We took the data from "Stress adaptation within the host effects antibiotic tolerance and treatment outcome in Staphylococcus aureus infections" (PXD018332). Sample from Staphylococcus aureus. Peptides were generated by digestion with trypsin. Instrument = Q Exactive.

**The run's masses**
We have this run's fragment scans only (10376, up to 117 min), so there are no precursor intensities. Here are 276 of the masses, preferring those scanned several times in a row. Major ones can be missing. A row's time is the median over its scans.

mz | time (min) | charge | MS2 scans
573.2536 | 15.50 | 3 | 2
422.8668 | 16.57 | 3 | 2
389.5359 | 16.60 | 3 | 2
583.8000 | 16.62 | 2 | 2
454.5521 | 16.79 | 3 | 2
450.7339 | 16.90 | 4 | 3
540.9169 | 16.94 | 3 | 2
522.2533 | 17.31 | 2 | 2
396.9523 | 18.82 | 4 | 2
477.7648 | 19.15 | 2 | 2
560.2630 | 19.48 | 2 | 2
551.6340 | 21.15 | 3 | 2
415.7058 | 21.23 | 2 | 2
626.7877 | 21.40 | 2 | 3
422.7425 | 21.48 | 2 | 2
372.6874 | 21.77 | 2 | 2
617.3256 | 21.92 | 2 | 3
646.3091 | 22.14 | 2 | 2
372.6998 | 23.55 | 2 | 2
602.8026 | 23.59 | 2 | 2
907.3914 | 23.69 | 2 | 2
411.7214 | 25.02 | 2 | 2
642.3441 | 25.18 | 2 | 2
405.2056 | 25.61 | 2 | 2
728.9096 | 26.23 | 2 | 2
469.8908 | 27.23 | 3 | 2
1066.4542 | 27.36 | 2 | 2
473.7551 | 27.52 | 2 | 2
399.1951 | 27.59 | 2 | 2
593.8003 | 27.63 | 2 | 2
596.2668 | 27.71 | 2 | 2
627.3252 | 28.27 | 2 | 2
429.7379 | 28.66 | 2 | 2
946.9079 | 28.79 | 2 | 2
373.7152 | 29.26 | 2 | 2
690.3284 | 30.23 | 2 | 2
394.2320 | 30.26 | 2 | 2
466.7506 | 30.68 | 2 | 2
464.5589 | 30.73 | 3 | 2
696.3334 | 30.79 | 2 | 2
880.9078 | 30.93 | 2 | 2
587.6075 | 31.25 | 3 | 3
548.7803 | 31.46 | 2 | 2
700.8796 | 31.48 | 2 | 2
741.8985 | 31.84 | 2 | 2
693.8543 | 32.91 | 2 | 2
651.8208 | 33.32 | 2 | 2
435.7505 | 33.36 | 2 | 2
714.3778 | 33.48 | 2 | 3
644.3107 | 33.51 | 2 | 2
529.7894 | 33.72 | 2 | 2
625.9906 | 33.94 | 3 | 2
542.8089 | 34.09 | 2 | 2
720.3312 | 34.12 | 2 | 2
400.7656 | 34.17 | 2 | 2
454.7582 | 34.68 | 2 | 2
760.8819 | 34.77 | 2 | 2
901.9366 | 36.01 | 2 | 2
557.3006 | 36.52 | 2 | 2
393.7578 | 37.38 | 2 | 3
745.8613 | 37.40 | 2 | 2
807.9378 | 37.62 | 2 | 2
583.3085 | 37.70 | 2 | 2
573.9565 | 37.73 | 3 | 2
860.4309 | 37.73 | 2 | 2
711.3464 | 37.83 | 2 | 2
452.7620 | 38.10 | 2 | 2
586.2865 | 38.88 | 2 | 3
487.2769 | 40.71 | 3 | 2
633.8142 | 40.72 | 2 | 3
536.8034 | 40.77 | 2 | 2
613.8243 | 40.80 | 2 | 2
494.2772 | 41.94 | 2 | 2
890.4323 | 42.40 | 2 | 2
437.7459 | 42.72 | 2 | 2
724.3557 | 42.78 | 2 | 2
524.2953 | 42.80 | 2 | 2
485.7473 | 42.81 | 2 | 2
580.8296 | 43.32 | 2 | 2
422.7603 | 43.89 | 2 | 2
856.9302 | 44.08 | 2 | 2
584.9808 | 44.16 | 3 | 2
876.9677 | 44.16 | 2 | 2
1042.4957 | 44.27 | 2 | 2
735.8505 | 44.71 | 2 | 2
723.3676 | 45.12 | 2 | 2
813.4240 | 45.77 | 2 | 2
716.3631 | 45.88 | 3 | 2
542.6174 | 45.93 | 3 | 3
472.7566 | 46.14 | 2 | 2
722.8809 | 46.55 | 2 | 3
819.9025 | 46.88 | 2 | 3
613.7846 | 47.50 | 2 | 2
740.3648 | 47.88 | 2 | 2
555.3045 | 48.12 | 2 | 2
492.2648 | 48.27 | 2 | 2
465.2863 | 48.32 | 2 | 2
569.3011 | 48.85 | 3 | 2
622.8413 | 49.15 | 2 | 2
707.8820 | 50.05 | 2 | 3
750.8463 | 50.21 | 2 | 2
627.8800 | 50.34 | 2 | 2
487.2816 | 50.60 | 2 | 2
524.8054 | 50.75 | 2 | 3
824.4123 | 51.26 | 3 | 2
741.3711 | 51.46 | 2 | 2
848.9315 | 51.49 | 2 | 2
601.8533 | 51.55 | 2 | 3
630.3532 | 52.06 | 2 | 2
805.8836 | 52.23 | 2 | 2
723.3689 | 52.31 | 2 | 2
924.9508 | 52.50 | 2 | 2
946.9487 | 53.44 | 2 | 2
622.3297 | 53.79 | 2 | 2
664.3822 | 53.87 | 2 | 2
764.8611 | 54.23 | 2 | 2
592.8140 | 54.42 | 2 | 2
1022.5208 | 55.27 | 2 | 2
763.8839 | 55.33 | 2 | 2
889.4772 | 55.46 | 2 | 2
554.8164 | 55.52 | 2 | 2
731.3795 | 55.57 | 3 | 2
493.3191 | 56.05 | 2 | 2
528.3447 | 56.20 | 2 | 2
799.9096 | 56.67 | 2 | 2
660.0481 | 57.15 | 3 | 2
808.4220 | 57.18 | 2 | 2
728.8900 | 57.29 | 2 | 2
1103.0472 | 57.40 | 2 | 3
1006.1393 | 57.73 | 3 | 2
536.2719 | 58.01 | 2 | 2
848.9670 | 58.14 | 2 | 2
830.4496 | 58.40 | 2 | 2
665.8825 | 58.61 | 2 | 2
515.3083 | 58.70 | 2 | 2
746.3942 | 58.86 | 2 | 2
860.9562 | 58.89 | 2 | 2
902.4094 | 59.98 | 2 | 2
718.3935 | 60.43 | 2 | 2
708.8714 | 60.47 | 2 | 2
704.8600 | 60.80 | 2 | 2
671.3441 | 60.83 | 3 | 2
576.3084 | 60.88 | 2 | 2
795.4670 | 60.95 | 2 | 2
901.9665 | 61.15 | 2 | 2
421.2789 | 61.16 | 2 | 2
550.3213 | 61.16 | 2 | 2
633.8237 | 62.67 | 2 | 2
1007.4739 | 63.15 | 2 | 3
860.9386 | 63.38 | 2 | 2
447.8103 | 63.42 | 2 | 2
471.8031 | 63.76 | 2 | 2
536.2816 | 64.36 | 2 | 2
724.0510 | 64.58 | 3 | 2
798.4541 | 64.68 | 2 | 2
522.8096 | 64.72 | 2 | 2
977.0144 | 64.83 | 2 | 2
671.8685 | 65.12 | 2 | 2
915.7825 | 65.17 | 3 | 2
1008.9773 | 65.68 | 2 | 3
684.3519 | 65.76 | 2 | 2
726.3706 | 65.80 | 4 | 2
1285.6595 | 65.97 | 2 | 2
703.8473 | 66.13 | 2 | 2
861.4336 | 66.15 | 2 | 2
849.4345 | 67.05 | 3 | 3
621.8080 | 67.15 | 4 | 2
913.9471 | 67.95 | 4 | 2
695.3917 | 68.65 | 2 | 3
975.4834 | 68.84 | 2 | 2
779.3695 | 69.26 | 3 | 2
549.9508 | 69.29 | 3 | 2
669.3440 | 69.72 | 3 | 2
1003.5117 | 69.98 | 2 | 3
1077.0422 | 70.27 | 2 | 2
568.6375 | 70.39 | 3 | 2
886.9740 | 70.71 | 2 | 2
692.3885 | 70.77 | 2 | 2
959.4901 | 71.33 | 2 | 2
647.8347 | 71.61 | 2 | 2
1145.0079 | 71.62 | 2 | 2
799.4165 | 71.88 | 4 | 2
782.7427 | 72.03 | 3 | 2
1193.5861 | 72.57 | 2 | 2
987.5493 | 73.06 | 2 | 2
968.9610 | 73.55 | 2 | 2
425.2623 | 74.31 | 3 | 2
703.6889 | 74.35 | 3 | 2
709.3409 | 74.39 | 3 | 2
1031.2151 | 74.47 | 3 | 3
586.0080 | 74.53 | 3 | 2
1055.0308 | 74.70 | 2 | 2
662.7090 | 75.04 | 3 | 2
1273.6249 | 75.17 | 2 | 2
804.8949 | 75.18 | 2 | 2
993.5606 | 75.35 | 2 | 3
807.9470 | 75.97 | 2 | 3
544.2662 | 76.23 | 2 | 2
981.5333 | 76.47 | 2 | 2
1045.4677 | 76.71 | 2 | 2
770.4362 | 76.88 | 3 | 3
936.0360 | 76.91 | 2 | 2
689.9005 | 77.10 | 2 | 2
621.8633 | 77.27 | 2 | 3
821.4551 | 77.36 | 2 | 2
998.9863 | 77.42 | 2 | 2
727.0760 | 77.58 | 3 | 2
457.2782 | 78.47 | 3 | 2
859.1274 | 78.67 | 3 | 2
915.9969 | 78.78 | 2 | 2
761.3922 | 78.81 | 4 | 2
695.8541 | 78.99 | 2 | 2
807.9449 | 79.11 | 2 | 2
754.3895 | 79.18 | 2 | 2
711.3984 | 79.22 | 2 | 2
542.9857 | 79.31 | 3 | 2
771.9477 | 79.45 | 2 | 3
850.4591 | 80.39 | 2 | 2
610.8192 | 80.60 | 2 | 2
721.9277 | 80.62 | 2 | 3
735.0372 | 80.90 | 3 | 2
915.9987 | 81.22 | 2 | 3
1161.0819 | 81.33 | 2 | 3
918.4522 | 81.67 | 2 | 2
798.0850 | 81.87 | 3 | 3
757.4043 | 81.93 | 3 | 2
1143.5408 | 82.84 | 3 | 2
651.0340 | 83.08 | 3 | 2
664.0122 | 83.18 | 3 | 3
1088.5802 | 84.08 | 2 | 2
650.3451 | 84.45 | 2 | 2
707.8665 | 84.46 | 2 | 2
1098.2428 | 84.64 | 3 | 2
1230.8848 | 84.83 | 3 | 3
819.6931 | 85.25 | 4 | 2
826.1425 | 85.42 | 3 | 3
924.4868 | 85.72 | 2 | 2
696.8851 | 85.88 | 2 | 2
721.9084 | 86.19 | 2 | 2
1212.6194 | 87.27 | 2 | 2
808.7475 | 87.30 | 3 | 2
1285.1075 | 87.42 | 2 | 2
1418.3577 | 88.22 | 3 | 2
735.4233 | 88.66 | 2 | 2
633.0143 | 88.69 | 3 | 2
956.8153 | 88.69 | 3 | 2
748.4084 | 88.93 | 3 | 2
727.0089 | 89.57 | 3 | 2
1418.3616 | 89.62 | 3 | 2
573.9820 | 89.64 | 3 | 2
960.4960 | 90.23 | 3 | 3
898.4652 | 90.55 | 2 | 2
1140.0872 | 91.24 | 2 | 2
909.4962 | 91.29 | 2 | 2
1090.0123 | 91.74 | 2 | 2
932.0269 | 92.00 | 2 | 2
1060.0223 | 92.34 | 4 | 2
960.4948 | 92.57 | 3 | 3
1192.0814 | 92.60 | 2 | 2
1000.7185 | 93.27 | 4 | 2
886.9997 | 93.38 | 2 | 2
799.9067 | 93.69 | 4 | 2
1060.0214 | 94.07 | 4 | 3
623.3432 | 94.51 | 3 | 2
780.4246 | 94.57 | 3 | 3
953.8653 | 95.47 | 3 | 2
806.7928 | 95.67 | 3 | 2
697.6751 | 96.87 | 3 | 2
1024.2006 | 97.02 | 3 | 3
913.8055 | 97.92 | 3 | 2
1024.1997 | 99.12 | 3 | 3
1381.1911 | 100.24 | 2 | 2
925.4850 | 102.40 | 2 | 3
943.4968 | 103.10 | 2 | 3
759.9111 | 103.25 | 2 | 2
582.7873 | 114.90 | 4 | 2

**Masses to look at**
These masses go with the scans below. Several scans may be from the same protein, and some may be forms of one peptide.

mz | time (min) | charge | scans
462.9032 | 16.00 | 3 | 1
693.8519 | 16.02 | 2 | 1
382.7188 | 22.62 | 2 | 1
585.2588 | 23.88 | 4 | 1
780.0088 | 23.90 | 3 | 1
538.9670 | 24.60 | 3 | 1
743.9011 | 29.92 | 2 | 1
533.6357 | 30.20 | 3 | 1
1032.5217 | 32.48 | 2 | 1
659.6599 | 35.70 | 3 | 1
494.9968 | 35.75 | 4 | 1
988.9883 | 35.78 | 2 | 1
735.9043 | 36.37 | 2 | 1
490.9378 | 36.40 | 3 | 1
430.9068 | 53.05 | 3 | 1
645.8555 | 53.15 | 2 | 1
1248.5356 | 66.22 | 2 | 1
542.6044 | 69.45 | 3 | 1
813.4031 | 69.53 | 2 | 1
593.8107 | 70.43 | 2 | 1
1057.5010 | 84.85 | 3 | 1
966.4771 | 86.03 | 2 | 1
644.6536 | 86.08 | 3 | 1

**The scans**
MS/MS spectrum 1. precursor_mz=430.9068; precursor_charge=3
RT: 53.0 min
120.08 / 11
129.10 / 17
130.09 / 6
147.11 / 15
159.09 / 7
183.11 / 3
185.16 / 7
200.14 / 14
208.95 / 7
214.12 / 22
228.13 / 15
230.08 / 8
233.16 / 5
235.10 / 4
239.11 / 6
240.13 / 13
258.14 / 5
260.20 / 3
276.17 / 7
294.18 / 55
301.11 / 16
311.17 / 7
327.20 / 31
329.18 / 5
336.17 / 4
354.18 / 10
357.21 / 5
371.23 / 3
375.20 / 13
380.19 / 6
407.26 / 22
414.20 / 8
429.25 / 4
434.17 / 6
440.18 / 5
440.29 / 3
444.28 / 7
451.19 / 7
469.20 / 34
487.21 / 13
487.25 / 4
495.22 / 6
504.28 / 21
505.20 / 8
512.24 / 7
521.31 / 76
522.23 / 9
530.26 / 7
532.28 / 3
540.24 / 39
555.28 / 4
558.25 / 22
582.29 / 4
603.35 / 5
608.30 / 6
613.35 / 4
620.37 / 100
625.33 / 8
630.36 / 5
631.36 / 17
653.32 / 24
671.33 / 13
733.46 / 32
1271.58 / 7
Peptide matches:
1. EKNDALVNLFK (prob. 99%)
From: Aminoacyltransferase FemB (femB, P0A0A8)
Ions assigned:
120.08  immonium F
129.10  y1-H2O
130.09  y1-NH3
147.11  y1
200.14  NL-CO internal
214.12  VN internal
228.13  NL internal
230.08  ND internal
235.10  b4-H2O++
240.13  b2-H2O
258.14  b2
276.17  y2-H2O
294.18  y2
301.11  NDA internal
327.20  LVN internal
354.18  b3-H2O
375.20  NLF internal
407.26  y3
414.20  NDAL internal
440.29  LVNL internal
469.20  b4-H2O
487.21  b4
504.28  y4-NH3
521.31  y4
530.26  a5
540.24  b5-H2O
558.25  b5
603.35  y5-NH3
620.37  y5
653.32  b6-H2O
671.33  b6
733.46  y6

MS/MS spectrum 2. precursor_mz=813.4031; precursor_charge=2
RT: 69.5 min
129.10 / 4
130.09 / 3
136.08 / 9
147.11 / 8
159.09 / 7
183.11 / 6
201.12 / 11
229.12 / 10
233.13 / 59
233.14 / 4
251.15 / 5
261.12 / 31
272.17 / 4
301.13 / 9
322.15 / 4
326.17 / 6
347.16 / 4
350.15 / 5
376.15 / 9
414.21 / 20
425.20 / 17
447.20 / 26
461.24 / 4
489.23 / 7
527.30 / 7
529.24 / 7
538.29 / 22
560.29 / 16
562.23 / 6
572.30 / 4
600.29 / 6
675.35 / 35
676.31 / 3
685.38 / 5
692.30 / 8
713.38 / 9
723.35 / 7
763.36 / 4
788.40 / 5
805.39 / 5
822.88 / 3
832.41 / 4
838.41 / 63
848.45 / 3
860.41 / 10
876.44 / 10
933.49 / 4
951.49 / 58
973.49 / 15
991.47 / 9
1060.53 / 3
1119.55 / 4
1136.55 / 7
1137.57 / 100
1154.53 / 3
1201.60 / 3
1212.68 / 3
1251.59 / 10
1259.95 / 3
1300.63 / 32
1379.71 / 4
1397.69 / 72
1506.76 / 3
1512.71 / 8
Peptide matches:
1. LDPYWLYHLYDK (prob. 99%)
From: Aminoacyltransferase FemB (femB, P0A0A8)
Ions assigned:
129.10  y1-H2O
130.09  y1-NH3
136.08  immonium Y
147.11  y1
159.09  immonium W
201.12  a2
229.12  b2
233.13  PY-CO internal
251.15  HL internal
261.12  PY internal
301.13  YH internal
322.15  YW-CO internal
326.17  b3
350.15  YW internal
376.15  DPY internal
414.21  LYH internal
425.20  y3
447.20  PYW internal
461.24  a4
489.23  b4
527.30  LYHL internal
529.24  HLYD internal
538.29  y4
560.29  y8-H2O++
562.23  DPYW internal
600.29  WLYH internal
675.35  y5
723.35  PYWLY internal
788.40  b6
838.41  y6
860.41  PYWLYH internal
933.49  y7-H2O
951.49  y7
1119.55  y8-H2O
1137.57  y8
1201.60  b9
1300.63  y9
1397.69  y10
1512.71  y11

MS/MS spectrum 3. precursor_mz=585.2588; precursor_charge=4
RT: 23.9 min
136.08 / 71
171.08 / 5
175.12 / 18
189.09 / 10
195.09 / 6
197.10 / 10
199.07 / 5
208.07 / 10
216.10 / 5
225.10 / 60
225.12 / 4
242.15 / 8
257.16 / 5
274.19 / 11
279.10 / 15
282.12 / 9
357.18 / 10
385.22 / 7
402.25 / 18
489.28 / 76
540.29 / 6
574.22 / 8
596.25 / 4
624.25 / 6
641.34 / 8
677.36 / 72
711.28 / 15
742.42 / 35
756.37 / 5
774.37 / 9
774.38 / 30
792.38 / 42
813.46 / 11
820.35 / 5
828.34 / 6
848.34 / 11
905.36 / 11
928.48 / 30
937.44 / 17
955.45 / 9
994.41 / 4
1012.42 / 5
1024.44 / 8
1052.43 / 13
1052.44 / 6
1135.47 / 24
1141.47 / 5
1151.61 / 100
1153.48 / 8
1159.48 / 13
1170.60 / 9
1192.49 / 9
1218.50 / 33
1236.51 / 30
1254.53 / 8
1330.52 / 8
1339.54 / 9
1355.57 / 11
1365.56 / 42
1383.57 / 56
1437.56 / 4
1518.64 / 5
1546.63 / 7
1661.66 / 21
Peptide matches:
1. SHGYEHHGFTTEYDTSSQVR (prob. 99%)
From: Aminoacyltransferase FemB (femB, P0A0A8)
Ions assigned:
136.08  immonium Y
171.08  TS-H2O internal
175.12  y1
189.09  TS internal
195.09  HG internal
197.10  a2
216.10  SQ internal
225.10  b2
257.16  y2-NH3
274.19  y2
279.10  YD internal
282.12  b3
385.22  y3-NH3
402.25  y3
489.28  y4
574.22  b5
677.36  y6
711.28  b6
774.37  y7-H2O
792.38  y7
820.35  a7
848.34  b7
905.36  b8
937.44  y8-H2O
955.45  y8
1024.44  a9
1052.43  b9
1135.47  b10-H2O
1153.48  b10
1236.51  b11-H2O
1254.53  b11
1355.57  a12
1365.56  b12-H2O
1383.57  b12
1518.64  a13
1546.63  b13
1661.66  b14

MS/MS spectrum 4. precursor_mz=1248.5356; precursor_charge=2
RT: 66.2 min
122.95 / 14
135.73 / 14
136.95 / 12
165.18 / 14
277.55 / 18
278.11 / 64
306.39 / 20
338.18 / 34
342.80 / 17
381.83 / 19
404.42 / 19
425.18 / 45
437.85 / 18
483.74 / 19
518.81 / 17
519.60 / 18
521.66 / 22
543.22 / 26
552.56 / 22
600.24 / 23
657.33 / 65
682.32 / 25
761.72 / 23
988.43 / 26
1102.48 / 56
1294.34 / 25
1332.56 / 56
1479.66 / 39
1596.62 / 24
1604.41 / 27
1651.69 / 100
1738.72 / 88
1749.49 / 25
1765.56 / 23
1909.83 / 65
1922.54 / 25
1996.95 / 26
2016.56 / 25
Peptide matches:
1. YNFYGLSGDFTENSEDYGVYR (prob. 99%)
From: Aminoacyltransferase FemB (femB, P0A0A8)
Ions assigned:
278.11  b2
338.18  y2
425.18  b3
657.33  y5
988.43  y8
1102.48  y9
1332.56  y11
1479.66  y12
1651.69  y14
1738.72  y15

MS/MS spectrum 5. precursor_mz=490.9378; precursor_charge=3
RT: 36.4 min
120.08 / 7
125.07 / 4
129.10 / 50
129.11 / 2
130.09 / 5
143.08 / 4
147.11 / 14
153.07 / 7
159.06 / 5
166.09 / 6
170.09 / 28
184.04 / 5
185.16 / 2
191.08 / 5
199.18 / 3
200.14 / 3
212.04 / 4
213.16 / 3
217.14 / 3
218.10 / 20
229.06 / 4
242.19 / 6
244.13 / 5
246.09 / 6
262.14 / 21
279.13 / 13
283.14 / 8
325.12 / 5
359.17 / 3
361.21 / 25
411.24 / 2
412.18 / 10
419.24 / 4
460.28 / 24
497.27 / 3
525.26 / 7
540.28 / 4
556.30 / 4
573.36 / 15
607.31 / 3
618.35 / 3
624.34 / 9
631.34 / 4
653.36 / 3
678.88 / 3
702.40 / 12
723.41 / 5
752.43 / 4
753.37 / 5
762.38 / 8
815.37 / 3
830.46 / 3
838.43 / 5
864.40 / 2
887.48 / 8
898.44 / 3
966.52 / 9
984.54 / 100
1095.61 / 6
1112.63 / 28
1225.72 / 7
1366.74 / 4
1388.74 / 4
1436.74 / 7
Peptide matches:
1. NMIKPGQELVVDK (prob. 99%)
From: Immunoglobulin G-binding protein A (spa, P0A015)
Ions assigned:
129.10  y1-H2O
130.09  y1-NH3
147.11  y1
185.16  LV-CO internal
213.16  LV internal
218.10  a2
229.06  b2-NH3
242.19  IK internal
244.13  y2-H2O
246.09  b2
262.14  y2
283.14  PGQ internal
359.17  b3
361.21  y3
411.24  KPGQ internal
412.18  PGQE internal
460.28  y4
525.26  PGQEL internal
573.36  y5
624.34  PGQELV internal
678.88  y12++
702.40  y6
830.46  y7
887.48  y8
898.44  b8
966.52  y9-H2O
984.54  y9
1095.61  y10-NH3
1112.63  y10
1225.72  y11

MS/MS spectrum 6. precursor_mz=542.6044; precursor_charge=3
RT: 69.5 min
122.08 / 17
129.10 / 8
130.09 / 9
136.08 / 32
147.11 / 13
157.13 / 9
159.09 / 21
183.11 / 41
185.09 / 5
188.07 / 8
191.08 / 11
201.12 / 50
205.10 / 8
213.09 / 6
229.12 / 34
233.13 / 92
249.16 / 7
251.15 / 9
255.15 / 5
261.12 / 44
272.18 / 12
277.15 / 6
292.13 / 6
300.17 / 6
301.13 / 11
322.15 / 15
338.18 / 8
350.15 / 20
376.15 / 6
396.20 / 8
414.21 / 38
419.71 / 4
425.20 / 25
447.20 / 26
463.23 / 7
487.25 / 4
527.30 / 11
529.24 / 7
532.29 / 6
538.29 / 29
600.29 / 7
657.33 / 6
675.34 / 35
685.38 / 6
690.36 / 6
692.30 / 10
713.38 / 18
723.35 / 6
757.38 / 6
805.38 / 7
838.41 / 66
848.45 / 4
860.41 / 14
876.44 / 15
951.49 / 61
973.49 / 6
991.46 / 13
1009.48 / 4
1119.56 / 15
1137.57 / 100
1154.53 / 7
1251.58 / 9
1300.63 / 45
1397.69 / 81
The same neutral mass as scan 2, at another charge and at about the same time. Shared peaks include that scan's y3, y4, y5, y6, y7, y8, y9 and y10.
Peptide matches:
1. LDPYWLYHLYDK (prob. 99%)
From: Aminoacyltransferase FemB (femB, P0A0A8)
Ions assigned:
129.10  y1-H2O
130.09  y1-NH3
136.08  immonium Y
147.11  y1
159.09  immonium W
185.09  DP-CO internal
201.12  a2
213.09  DP internal
229.12  b2
233.13  PY-CO internal
249.16  LY-CO internal
251.15  HL internal
261.12  PY internal
272.18  WL-CO internal
277.15  LY internal
300.17  WL internal
301.13  YH internal
322.15  YW-CO internal
338.18  y5++
350.15  YW internal
376.15  DPY internal
414.21  LYH internal
419.71  y6++
425.20  y3
447.20  PYW internal
463.23  YWL internal
527.30  LYHL internal
529.24  HLYD internal
538.29  y4
600.29  WLYH internal
657.33  y5-H2O
675.34  y5
723.35  PYWLY internal
838.41  y6
860.41  PYWLYH internal
951.49  y7
1119.56  y8-H2O
1137.57  y8
1300.63  y9
1397.69  y10

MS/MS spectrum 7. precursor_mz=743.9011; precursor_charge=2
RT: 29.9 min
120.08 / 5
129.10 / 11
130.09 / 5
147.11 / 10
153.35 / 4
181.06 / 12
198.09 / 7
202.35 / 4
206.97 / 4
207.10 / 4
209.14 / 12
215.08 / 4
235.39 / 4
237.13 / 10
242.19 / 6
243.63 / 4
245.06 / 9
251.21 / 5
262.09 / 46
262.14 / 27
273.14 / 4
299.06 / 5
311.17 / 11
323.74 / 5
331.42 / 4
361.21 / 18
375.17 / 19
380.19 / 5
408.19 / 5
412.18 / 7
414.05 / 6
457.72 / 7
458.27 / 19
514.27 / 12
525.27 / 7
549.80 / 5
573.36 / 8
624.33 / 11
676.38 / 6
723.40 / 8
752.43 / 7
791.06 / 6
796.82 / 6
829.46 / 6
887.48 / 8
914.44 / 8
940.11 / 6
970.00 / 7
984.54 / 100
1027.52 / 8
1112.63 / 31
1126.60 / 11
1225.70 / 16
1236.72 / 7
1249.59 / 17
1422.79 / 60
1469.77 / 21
Compared with scan 5, this peptide measures about 16.00 Da heavier. The peaks in common include that scan's y1, y2, y3, y5, y8, y9 and y10. Shifted by that mass: that scan's b2 to 262.09, b3 to 375.17, b8 to 914.44.
Peptide matches:
1. NM(ox)IKPGQELVVDK (prob. 99%)
From: Immunoglobulin G-binding protein A (spa, P0A015)
Ions assigned:
129.10  y1-H2O
130.09  y1-NH3
147.11  y1
198.09  b2-CH4SO
242.19  IK internal
245.06  b2-NH3
262.09  b2
262.14  y2
311.17  b3-CH4SO
361.21  y3
375.17  b3
412.18  PGQE internal
457.72  b8++
514.27  b9++
525.27  PGQEL internal
573.36  y5
624.33  PGQELV internal
887.48  y8
914.44  b8
984.54  y9
1027.52  b9
1112.63  y10
1126.60  b10

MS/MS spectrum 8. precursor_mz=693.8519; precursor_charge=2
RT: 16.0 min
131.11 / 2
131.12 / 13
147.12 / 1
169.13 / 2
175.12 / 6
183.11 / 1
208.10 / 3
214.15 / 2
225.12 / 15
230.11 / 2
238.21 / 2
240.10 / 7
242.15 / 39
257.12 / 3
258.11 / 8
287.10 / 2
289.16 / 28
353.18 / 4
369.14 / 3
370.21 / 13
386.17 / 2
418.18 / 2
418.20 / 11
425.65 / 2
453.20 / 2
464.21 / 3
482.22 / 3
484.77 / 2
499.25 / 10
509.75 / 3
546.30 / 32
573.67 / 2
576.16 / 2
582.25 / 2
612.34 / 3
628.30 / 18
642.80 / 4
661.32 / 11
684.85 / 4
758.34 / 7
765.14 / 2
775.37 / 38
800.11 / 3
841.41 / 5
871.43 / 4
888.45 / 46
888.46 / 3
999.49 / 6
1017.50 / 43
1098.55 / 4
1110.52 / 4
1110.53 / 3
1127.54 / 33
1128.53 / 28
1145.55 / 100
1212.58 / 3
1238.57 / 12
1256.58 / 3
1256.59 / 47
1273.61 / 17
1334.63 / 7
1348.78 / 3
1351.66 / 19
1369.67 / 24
Peptide matches:
1. LQQELNDKENR (prob. 99%)
From: Aminoacyltransferase FemB (femB, P0A0A8)
Ions assigned:
175.12  y1
214.15  a2
225.12  b2-NH3
230.11  QE-CO internal
240.10  QE-H2O internal
242.15  b2
257.12  QQ internal
258.11  QE internal
289.16  y2
353.18  b3-NH3
370.21  b3
386.17  QQE internal
418.20  y3
482.22  b4-NH3
499.25  b4
546.30  y4
612.34  b5
628.30  y10-H2O++
661.32  y5
684.85  p-H2O++
758.34  y6-NH3
775.37  y6
871.43  y7-NH3
888.45  y7
999.49  y8-H2O
1017.50  y8
1098.55  b9
1127.54  y9-H2O
1128.53  y9-NH3
1145.55  y9
1212.58  b10
1256.59  y10-NH3
1273.61  y10

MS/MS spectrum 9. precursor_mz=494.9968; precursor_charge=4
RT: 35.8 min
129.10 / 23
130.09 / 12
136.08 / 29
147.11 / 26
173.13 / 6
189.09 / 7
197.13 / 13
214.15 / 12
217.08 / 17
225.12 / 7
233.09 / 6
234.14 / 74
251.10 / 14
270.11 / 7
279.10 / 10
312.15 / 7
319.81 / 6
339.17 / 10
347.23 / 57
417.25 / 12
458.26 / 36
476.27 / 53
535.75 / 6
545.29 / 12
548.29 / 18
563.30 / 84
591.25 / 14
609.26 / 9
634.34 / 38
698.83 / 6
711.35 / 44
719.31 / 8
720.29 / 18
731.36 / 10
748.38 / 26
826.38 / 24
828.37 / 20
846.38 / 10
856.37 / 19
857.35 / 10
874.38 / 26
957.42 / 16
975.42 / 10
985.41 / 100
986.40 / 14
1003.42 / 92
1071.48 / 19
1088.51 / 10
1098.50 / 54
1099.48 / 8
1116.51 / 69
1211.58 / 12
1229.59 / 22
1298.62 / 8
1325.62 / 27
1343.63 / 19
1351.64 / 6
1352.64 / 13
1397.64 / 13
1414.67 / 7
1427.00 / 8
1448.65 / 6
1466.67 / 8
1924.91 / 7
Peptide matches:
1. QIDHDQHELLNASELSK (prob. 99%)
From: Aminoacyltransferase FemB (femB, P0A0A8)
Ions assigned:
129.10  y1-H2O
130.09  y1-NH3
147.11  y1
189.09  SE-CO internal
214.15  a2
217.08  SE internal
225.12  b2-NH3
234.14  y2
339.17  b3-H2O
347.23  y3
458.26  y4-H2O
476.27  y4
545.29  y5-H2O
563.30  y5
591.25  b5-H2O
609.26  b5
634.34  y6
698.83  b12-H2O++
719.31  b6-H2O
720.29  b6-NH3
731.36  y7-NH3
748.38  y7
846.38  a7
856.37  b7-H2O
857.35  b7-NH3
874.38  b7
975.42  a8
985.41  b8-H2O
986.40  b8-NH3
1003.42  b8
1088.51  a9
1098.50  b9-H2O
1099.48  b9-NH3
1116.51  b9
1211.58  b10-H2O
1229.59  b10
1325.62  b11-H2O
1343.63  b11
1397.64  b12-NH3
1414.67  b12

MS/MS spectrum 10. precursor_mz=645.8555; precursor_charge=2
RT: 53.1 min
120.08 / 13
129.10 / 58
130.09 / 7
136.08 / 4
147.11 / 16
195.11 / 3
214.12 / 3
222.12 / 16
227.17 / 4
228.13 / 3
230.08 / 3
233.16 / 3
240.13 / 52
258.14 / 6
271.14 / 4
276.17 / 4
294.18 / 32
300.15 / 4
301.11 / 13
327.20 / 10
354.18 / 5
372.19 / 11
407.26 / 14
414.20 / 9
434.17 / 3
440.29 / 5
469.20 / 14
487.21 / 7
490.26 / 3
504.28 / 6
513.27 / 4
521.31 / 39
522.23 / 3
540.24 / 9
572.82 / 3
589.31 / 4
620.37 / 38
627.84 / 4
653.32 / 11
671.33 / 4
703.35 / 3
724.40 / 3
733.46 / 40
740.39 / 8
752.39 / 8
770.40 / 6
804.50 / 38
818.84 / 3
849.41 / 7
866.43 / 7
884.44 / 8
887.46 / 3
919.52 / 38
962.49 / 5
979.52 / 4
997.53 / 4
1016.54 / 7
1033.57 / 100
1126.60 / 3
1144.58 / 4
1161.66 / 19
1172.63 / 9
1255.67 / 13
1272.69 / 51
Same neutral mass as scan 1, at another charge and at about the same time. The peaks in common include that scan's b4, b6, y1, y2, y3, y4, y5 and y6.
Peptide matches:
1. EKNDALVNLFK (prob. 99%)
From: Aminoacyltransferase FemB (femB, P0A0A8)
Ions assigned:
120.08  immonium F
129.10  y1-H2O
130.09  y1-NH3
147.11  y1
214.12  VN internal
228.13  NL internal
230.08  ND internal
240.13  b2-H2O
258.14  b2
276.17  y2-H2O
294.18  y2
300.15  DAL internal
301.11  NDA internal
327.20  LVN internal
354.18  b3-H2O
372.19  b3
407.26  y3
414.20  NDAL internal
440.29  LVNL internal
469.20  b4-H2O
487.21  b4
490.26  b9-H2O++
504.28  y4-NH3
521.31  y4
540.24  b5-H2O
572.82  y10-NH3++
620.37  y5
653.32  b6-H2O
671.33  b6
733.46  y6
752.39  b7-H2O
770.40  b7
804.50  y7
866.43  b8-H2O
884.44  b8
919.52  y8
979.52  b9-H2O
997.53  b9
1016.54  y9-NH3
1033.57  y9
1126.60  b10-H2O
1161.66  y10

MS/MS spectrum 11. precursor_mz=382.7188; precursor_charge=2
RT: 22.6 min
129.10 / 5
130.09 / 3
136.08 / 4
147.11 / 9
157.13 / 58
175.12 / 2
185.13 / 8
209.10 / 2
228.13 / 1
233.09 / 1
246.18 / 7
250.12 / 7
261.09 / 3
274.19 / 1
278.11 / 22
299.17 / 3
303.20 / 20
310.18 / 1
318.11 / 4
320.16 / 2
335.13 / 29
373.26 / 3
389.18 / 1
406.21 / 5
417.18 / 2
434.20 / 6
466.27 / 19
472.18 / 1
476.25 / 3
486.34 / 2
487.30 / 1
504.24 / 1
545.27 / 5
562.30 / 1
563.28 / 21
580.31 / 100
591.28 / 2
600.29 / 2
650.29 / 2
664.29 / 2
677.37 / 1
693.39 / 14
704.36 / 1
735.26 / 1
Peptide matches:
1. AINYGVK (prob. 99%)
From: Aminoacyltransferase FemB (femB, P0A0A8)
Ions assigned:
129.10  y1-H2O
130.09  y1-NH3
136.08  immonium Y
147.11  y1
157.13  a2
185.13  b2
228.13  IN internal
246.18  y2
250.12  NY-CO internal
278.11  NY internal
299.17  b3
303.20  y3
320.16  YGV internal
335.13  NYG internal
434.20  NYGV internal
466.27  y4
563.28  y5-NH3
580.31  y5
693.39  y6

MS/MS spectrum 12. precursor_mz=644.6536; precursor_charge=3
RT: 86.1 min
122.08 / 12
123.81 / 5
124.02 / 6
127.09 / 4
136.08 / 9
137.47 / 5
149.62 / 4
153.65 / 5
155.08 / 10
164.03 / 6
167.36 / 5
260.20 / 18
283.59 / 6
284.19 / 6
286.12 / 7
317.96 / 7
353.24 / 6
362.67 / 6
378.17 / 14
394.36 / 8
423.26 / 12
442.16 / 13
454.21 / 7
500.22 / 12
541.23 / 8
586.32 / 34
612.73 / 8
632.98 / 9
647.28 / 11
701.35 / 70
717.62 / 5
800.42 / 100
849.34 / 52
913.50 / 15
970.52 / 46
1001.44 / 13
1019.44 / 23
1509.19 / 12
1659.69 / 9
Peptide matches:
1. GPVMDFSDLGLVDYYLK (prob. 99%)
From: Aminoacyltransferase FemB (femB, P0A0A8)
Ions assigned:
127.09  a2
136.08  immonium Y
155.08  b2
260.20  y2
378.17  VDY internal
423.26  y3
442.16  DYY internal
500.22  b5
541.23  VDYY internal
586.32  y4
647.28  b6
701.35  y5
800.42  y6
849.34  b8
913.50  y7
970.52  y8
1001.44  b10-H2O
1019.44  b10

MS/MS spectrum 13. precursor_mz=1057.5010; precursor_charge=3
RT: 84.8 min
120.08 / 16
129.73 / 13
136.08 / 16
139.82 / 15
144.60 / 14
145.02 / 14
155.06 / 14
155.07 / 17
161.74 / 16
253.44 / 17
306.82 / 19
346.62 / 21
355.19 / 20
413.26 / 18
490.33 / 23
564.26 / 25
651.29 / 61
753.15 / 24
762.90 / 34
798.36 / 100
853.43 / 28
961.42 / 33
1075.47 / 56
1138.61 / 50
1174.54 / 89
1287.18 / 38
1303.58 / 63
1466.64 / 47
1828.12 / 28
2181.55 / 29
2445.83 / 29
Peptide matches:
1. TDGPILNLASGVYFANAYEVNYFSGGSSEK (prob. 90%)
From: Aminoacyltransferase FemB (femB, P0A0A8)
Ions assigned:
120.08  immonium F
136.08  immonium Y
564.26  y6
651.29  y7
798.36  y8
961.42  y9
1075.47  y10
1138.61  b12
1174.54  y11
1303.58  y12
1466.64  y13

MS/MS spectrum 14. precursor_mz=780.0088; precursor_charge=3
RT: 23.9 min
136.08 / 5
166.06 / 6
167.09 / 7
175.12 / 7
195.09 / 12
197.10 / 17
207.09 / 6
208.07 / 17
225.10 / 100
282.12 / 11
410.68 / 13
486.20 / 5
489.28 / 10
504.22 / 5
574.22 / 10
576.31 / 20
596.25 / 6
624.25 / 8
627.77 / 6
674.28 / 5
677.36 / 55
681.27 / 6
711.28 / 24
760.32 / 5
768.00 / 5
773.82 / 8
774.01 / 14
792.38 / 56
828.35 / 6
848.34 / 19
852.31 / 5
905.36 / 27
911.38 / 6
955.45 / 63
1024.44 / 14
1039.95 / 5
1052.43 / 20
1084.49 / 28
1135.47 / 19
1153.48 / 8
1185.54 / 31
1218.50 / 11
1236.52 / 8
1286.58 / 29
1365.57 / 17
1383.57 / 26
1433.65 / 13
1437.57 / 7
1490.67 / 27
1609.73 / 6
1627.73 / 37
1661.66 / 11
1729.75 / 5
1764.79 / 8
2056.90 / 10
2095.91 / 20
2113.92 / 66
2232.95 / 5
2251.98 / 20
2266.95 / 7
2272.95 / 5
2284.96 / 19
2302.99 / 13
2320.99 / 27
The same neutral mass as scan 3, in a different charge state and at about the same time. The peaks in common include scan 3's b10, b12, b14, y1, y4, y6, y7 and y8.
Peptide matches:
1. SHGYEHHGFTTEYDTSSQVR (prob. 99%)
From: Aminoacyltransferase FemB (femB, P0A0A8)
Ions assigned:
136.08  immonium Y
167.09  HG-CO internal
175.12  y1
195.09  HG internal
197.10  a2
207.09  b2-H2O
225.10  b2
282.12  b3
489.28  y4
574.22  b5
576.31  y5
627.77  b11++
677.36  y6
711.28  b6
773.82  b13++
774.01  p-H2O+++
792.38  y7
848.34  b7
905.36  b8
955.45  y8
1024.44  a9
1052.43  b9
1084.49  y9
1135.47  b10-H2O
1153.48  b10
1185.54  y10
1236.52  b11-H2O
1286.58  y11
1365.57  b12-H2O
1383.57  b12
1433.65  y12
1490.67  y13
1609.73  y14-H2O
1627.73  y14
1661.66  b14
1764.79  y15
2056.90  y17
2095.91  y18-H2O
2113.92  y18
2232.95  y19-H2O

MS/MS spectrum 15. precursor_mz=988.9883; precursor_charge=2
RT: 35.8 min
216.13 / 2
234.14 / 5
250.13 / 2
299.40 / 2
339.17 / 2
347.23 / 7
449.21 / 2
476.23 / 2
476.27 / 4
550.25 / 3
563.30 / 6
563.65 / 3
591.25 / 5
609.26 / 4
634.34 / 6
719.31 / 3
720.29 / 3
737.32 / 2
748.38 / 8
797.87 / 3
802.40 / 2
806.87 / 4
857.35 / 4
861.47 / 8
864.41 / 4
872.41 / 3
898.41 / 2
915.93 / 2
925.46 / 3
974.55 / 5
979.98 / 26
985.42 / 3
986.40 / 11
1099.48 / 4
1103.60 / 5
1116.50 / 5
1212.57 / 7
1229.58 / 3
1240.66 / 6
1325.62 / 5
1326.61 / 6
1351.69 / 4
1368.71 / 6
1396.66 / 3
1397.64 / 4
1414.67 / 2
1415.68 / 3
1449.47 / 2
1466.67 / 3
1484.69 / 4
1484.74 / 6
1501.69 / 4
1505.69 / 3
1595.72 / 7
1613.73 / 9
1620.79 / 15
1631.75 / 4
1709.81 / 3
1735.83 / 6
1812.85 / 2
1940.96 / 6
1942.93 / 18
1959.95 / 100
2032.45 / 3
Same neutral mass as scan 9, in a different charge state and at about the same time. The peaks in common include scan 9's b10, b12, y2, y3, y4, y5, y6 and y7.
Peptide matches:
1. QIDHDQHELLNASELSK (prob. 99%)
From: Aminoacyltransferase FemB (femB, P0A0A8)
Ions assigned:
216.13  y2-H2O
234.14  y2
339.17  b3-H2O
347.23  y3
476.23  b4-H2O
476.27  y4
550.25  b9-NH3++
563.30  y5
591.25  b5-H2O
609.26  b5
634.34  y6
719.31  b6-H2O
720.29  b6-NH3
737.32  b6
748.38  y7
802.40  y14-NH3++
806.87  b14-H2O++
857.35  b7-NH3
861.47  y8
872.41  b15++
915.93  b16++
974.55  y9
979.98  p-H2O++
985.42  b8-H2O
986.40  b8-NH3
1099.48  b9-NH3
1103.60  y10
1116.50  b9
1212.57  b10-NH3
1229.58  b10
1240.66  y11
1325.62  b11-H2O
1326.61  b11-NH3
1351.69  y12-NH3
1368.71  y12
1396.66  b12-H2O
1397.64  b12-NH3
1414.67  b12
1415.68  b12 isotope
1484.69  b13-NH3
1501.69  b13
1613.73  b14-NH3
1620.79  y14
1735.83  y15
1812.85  b16-H2O

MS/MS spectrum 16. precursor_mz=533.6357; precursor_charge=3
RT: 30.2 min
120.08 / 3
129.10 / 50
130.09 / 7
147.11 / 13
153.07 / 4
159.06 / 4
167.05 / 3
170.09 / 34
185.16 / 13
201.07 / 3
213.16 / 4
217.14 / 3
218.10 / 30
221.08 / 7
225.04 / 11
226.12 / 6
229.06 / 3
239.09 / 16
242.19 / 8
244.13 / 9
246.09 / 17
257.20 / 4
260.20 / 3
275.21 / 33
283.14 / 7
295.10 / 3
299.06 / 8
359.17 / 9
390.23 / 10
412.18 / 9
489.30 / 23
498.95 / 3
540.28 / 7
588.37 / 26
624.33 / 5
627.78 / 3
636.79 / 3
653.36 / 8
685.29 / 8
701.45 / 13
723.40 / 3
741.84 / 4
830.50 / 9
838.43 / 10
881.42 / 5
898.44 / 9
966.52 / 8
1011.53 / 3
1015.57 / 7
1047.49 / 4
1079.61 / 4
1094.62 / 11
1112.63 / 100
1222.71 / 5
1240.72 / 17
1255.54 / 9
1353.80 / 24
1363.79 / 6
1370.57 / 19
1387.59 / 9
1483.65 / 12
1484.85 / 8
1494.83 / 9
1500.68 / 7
Relative to scan 5, the neutral mass is about 128.09 Da heavier. The peaks in common include scan 5's b2, b3, b8 and y1. Moved by the same mass: that scan's y2 to 390.23 (y3 here), y3 to 489.30 (y4 here), y4 to 588.37 (y5 here), y5 to 701.45 (y6 here), y6 to 830.50 (y7 here).
Peptide matches:
1. NMIKPGQELVVDKK (prob. 99%)
From: Immunoglobulin G-binding protein A (spa, P0A015)
Ions assigned:
129.10  y1-H2O
130.09  y1-NH3
147.11  y1
185.16  LV-CO internal
213.16  LV internal
218.10  a2
229.06  b2-NH3
242.19  IK internal
244.13  DK internal
246.09  b2
257.20  y2-H2O
275.21  y2
283.14  PGQ internal
359.17  b3
390.23  y3
412.18  PGQE internal
489.30  y4
588.37  y5
624.33  PGQELV internal
701.45  y6
830.50  y7
881.42  b8-NH3
898.44  b8
1011.53  b9
1015.57  y9
1094.62  y10-H2O
1112.63  y10
1222.71  y11-H2O
1240.72  y11
1353.80  y12
1484.85  y13

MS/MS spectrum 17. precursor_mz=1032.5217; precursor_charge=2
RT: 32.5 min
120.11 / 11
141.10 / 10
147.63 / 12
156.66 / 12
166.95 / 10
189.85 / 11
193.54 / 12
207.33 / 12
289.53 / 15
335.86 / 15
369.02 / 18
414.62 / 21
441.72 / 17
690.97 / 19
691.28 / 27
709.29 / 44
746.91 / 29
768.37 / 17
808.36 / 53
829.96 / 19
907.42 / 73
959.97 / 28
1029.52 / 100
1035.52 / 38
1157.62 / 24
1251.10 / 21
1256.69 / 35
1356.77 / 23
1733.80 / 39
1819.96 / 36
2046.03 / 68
Peptide matches:
1. EDGNGVHVVKPGDTVNDIAK (prob. 90%)
From: Immunoglobulin G-binding protein A (spa, P0A015)
Ions assigned:
691.28  b7-H2O
709.29  b7
746.91  y14++
808.36  b8
907.42  b9
1029.52  y10
1035.52  b10
1157.62  y11
1256.69  y12
1733.80  b17
1819.96  y18

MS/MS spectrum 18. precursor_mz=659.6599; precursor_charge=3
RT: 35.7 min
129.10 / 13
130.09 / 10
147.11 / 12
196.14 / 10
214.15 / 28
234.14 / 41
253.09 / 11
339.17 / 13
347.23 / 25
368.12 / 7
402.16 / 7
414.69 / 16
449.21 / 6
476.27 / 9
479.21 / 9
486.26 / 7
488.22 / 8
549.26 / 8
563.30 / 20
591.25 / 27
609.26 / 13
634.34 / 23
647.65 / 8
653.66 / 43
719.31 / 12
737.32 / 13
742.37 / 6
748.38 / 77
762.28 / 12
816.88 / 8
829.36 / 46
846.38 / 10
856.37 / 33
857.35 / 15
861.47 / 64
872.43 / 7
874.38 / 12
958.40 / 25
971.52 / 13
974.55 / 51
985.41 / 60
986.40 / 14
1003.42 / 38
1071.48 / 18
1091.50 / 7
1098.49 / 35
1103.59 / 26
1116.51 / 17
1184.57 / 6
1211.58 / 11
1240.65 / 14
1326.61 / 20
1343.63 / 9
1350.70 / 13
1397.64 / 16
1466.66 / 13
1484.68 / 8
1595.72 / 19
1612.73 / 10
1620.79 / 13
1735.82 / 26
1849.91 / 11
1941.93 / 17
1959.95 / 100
The same neutral mass as scan 9, at another charge and at about the same time. Recurring here: that scan's b11, y1, y2, y3, y4, y5, y6 and y7.
Peptide matches:
1. QIDHDQHELLNASELSK (prob. 99%)
From: Aminoacyltransferase FemB (femB, P0A0A8)
Ions assigned:
129.10  y1-H2O
130.09  y1-NH3
147.11  y1
214.15  a2
234.14  y2
253.09  DH internal
339.17  b3-H2O
347.23  y3
368.12  DHD internal
402.16  NASE internal
476.27  y4
563.30  y5
591.25  b5-H2O
609.26  b5
634.34  y6
653.66  p-H2O+++
719.31  b6-H2O
737.32  b6
742.37  y13++
748.38  y7
846.38  a7
856.37  b7-H2O
857.35  b7-NH3
861.47  y8
874.38  b7
974.55  y9
985.41  b8-H2O
986.40  b8-NH3
1003.42  b8
1098.49  b9-H2O
1103.59  y10
1116.51  b9
1211.58  b10-H2O
1240.65  y11
1326.61  b11-NH3
1343.63  b11
1350.70  y12-H2O
1397.64  b12-NH3
1484.68  b13-NH3
1612.73  b14-H2O
1620.79  y14
1735.82  y15

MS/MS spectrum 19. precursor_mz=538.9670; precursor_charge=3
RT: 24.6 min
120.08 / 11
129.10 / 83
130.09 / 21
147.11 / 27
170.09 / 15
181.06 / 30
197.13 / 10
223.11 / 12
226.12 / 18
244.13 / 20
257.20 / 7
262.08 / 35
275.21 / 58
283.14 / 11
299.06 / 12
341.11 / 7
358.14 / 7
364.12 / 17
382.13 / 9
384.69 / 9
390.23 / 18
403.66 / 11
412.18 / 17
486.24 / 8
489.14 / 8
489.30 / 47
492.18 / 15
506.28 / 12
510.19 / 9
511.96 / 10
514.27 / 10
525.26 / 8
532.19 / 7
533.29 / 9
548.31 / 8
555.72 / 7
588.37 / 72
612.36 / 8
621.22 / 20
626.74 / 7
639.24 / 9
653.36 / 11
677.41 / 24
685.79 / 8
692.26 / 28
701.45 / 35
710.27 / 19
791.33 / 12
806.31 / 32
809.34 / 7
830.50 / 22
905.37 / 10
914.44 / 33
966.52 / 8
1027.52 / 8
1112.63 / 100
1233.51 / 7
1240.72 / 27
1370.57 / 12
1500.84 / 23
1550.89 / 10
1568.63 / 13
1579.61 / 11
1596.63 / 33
Relative to scan 16, the neutral mass is about 15.99 Da heavier. The peaks in common include scan 16's y2, y3, y4, y5, y6, y7, y10 and y11. Moved by the same mass: that scan's b2 to 262.08, b8 to 914.44, b9 to 1027.52, y13 to 1500.84.
Peptide matches:
1. NM(ox)IKPGQELVVDKK (prob. 99%)
From: Immunoglobulin G-binding protein A (spa, P0A015)
Ions assigned:
129.10  y1-H2O
130.09  y1-NH3
147.11  y1
244.13  DK internal
257.20  y2-H2O
262.08  b2
275.21  y2
283.14  PGQ internal
358.14  b3-NH3
384.69  b7-NH3++
390.23  y3
412.18  PGQE internal
486.24  b4-NH3
489.30  y4
514.27  b9++
525.26  PGQEL internal
533.29  p-NH3+++
548.31  y10-NH3++
588.37  y5
612.36  y11-NH3++
677.41  y12++
701.45  y6
830.50  y7
914.44  b8
1027.52  b9
1112.63  y10
1240.72  y11
1500.84  y13

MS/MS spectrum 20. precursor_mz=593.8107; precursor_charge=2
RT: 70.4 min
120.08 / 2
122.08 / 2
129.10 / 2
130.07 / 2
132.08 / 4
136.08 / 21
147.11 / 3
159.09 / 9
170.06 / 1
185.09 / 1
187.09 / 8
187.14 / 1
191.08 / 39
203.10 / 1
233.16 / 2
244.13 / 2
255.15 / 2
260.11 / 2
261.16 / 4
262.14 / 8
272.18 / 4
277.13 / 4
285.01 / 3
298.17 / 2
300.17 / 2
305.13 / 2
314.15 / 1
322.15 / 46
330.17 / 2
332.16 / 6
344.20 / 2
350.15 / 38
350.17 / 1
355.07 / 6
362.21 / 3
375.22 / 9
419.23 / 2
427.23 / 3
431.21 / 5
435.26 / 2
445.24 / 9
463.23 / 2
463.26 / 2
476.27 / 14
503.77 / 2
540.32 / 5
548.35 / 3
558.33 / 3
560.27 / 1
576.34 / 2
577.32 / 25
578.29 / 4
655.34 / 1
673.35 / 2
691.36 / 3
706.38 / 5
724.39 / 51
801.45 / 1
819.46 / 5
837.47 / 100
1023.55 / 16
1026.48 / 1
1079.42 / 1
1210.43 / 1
Peptide matches:
1. YWLFTTLDK (prob. 99%)
From: Aminoacyltransferase FemB (femB, P0A0A8)
Ions assigned:
120.08  immonium F
129.10  y1-H2O
136.08  immonium Y
147.11  y1
159.09  immonium W
185.09  TT-H2O internal
203.10  TT internal
233.16  LF-CO internal
244.13  y2-H2O
261.16  LF internal
262.14  y2
272.18  WL-CO internal
300.17  WL internal
322.15  a2
330.17  TLD internal
332.16  FTT-H2O internal
344.20  LFT-H2O internal
350.15  b2
350.17  FTT internal
362.21  LFT internal
375.22  y3
431.21  TTLD internal
463.23  b3
463.26  LFTT internal
476.27  y4
503.77  y8-NH3++
577.32  y5
706.38  y6-H2O
724.39  y6
819.46  y7-H2O
837.47  y7
1023.55  y8

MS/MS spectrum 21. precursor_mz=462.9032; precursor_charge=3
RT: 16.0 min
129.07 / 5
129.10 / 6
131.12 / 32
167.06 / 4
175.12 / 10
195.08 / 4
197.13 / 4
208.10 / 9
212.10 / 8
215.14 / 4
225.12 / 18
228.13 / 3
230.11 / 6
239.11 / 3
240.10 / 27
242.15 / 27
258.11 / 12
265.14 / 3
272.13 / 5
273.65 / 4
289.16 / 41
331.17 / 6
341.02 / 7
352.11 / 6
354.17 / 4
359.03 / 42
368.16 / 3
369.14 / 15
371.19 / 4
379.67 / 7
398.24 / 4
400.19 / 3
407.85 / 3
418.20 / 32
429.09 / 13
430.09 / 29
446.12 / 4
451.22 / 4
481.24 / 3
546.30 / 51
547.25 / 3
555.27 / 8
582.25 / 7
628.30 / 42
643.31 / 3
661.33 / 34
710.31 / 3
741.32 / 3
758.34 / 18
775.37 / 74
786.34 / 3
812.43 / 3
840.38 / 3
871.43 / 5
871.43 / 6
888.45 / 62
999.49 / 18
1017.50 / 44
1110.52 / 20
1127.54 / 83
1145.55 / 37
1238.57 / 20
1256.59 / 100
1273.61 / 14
Same neutral mass as scan 8, in a different charge state and at about the same time. Recurring here: that scan's y3, y4, y5, y6, y7, y8, y9 and y10.
Peptide matches:
1. LQQELNDKENR (prob. 99%)
From: Aminoacyltransferase FemB (femB, P0A0A8)
Ions assigned:
175.12  y1
225.12  b2-NH3
228.13  LN internal
230.11  QE-CO internal
240.10  QE-H2O internal
242.15  b2
258.11  QE internal
265.14  y4-NH3++
272.13  y2-NH3
273.65  y4++
289.16  y2
331.17  y5++
371.19  QEL internal
379.67  y6-NH3++
400.19  y3-H2O
418.20  y3
481.24  b4-H2O
546.30  y4
628.30  y10-H2O++
643.31  y5-H2O
661.33  y5
758.34  y6-NH3
775.37  y6
871.43  y7-NH3
888.45  y7
999.49  y8-H2O
1017.50  y8
1127.54  y9-H2O
1145.55  y9
1256.59  y10-NH3
1273.61  y10

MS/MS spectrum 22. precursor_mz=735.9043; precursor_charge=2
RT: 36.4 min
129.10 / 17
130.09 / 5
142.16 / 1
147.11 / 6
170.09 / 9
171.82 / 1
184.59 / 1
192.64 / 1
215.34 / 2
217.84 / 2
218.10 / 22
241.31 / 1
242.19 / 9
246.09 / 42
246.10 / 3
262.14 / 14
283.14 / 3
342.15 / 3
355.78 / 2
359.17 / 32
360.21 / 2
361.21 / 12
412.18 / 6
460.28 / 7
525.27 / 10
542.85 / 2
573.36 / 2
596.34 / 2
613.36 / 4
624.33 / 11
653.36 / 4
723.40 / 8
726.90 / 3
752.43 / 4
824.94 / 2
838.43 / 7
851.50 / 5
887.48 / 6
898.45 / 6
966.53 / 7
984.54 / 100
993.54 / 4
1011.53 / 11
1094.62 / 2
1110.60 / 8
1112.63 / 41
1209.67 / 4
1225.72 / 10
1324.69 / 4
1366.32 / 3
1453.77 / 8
The same neutral mass as scan 5, at another charge and at about the same time. Shared peaks include scan 5's y2, y3, y4, y5, y8, y9, y10 and y11.
Peptide matches:
1. NMIKPGQELVVDK (prob. 99%)
From: Immunoglobulin G-binding protein A (spa, P0A015)
Ions assigned:
129.10  y1-H2O
130.09  y1-NH3
147.11  y1
218.10  a2
242.19  IK internal
246.09  b2
262.14  y2
283.14  PGQ internal
342.15  b3-NH3
359.17  b3
361.21  y3
412.18  PGQE internal
460.28  y4
525.27  PGQEL internal
573.36  y5
613.36  y11++
624.33  PGQELV internal
726.90  p-H2O++
887.48  y8
898.45  b8
966.53  y9-H2O
984.54  y9
1011.53  b9
1094.62  y10-H2O
1110.60  b10
1112.63  y10
1209.67  b11
1225.72  y11
1324.69  b12

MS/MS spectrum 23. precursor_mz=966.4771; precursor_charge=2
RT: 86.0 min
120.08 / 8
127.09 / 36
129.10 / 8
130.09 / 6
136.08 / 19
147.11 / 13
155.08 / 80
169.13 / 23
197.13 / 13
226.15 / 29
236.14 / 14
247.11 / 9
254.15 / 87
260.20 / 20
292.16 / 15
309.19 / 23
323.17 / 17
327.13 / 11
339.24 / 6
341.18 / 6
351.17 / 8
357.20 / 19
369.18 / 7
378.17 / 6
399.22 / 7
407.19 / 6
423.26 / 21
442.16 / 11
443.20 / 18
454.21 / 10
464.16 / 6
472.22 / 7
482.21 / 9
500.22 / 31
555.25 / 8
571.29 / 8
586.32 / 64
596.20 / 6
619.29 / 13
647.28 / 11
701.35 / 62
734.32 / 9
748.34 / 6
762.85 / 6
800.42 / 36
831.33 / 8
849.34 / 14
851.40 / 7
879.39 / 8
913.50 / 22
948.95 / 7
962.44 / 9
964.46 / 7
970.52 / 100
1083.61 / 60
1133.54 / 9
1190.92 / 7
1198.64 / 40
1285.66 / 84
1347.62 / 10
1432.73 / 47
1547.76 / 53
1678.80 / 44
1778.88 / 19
The same neutral mass as scan 12, at another charge and at about the same time. Recurring here: that scan's b8, y2, y3, y4, y5, y6, y7 and y8.
Peptide matches:
1. GPVMDFSDLGLVDYYLK (prob. 99%)
From: Aminoacyltransferase FemB (femB, P0A0A8)
Ions assigned:
120.08  immonium F
127.09  a2
129.10  y1-H2O
130.09  y1-NH3
136.08  immonium Y
147.11  y1
155.08  b2
169.13  PV-CO internal
197.13  PV internal
226.15  a3
236.14  b3-H2O
254.15  b3
260.20  y2
327.13  YY internal
378.17  VDY internal
399.22  DLGL internal
423.26  y3
442.16  DYY internal
443.20  PVMD internal
472.22  a5
482.21  b5-H2O
500.22  b5
555.25  DYYL internal
586.32  y4
619.29  a6
647.28  b6
701.35  y5
734.32  b7
800.42  y6
831.33  b8-H2O
849.34  b8
913.50  y7
970.52  y8
1083.61  y9
1198.64  y10
1285.66  y11
1432.73  y12
1547.76  y13
1678.80  y14

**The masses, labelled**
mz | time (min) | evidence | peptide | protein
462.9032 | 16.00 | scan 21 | LQQELNDKENR | femB
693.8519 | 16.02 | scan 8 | LQQELNDKENR | femB
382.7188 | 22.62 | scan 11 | AINYGVK | femB
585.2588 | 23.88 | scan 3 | SHGYEHHGFTTEYDTSSQVR | femB
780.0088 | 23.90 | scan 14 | SHGYEHHGFTTEYDTSSQVR | femB
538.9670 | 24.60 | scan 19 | NM(ox)IKPGQELVVDKK | spa
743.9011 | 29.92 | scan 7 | NM(ox)IKPGQELVVDK | spa
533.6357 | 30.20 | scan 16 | NMIKPGQELVVDKK | spa
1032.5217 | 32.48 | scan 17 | EDGNGVHVVKPGDTVNDIAK | spa
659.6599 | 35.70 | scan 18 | QIDHDQHELLNASELSK | femB
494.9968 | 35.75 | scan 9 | QIDHDQHELLNASELSK | femB
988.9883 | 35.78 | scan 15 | QIDHDQHELLNASELSK | femB
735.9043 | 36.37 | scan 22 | NMIKPGQELVVDK | spa
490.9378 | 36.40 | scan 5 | NMIKPGQELVVDK | spa
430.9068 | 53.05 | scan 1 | EKNDALVNLFK | femB
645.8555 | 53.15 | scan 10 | EKNDALVNLFK | femB
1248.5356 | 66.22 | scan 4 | YNFYGLSGDFTENSEDYGVYR | femB
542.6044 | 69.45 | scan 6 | LDPYWLYHLYDK | femB
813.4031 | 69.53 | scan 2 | LDPYWLYHLYDK | femB
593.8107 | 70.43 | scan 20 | YWLFTTLDK | femB
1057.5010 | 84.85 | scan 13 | TDGPILNLASGVYFANAYEVNYFSGGSSEK | femB
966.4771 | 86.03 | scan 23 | GPVMDFSDLGLVDYYLK | femB
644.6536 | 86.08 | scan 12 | GPVMDFSDLGLVDYYLK | femB

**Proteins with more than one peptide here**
- Scans 1, 2, 3, 4, 6, 8, 9, 10, 11, 12, 13, 14, 15, 18, 20, 21 and 23: 10 peptides of Aminoacyltransferase FemB (femB, P0A0A8). These scans cover residues 75-91, 107-118, 127-157, 187-193, 253-263, 287-333, 359-379 and 404-412 of its 419 residues.
- Scans 5, 7, 16, 17, 19 and 22: 3 peptides of Immunoglobulin G-binding protein A (spa, P0A015). These scans cover residues 351-370 and 389-402 of its 450 residues.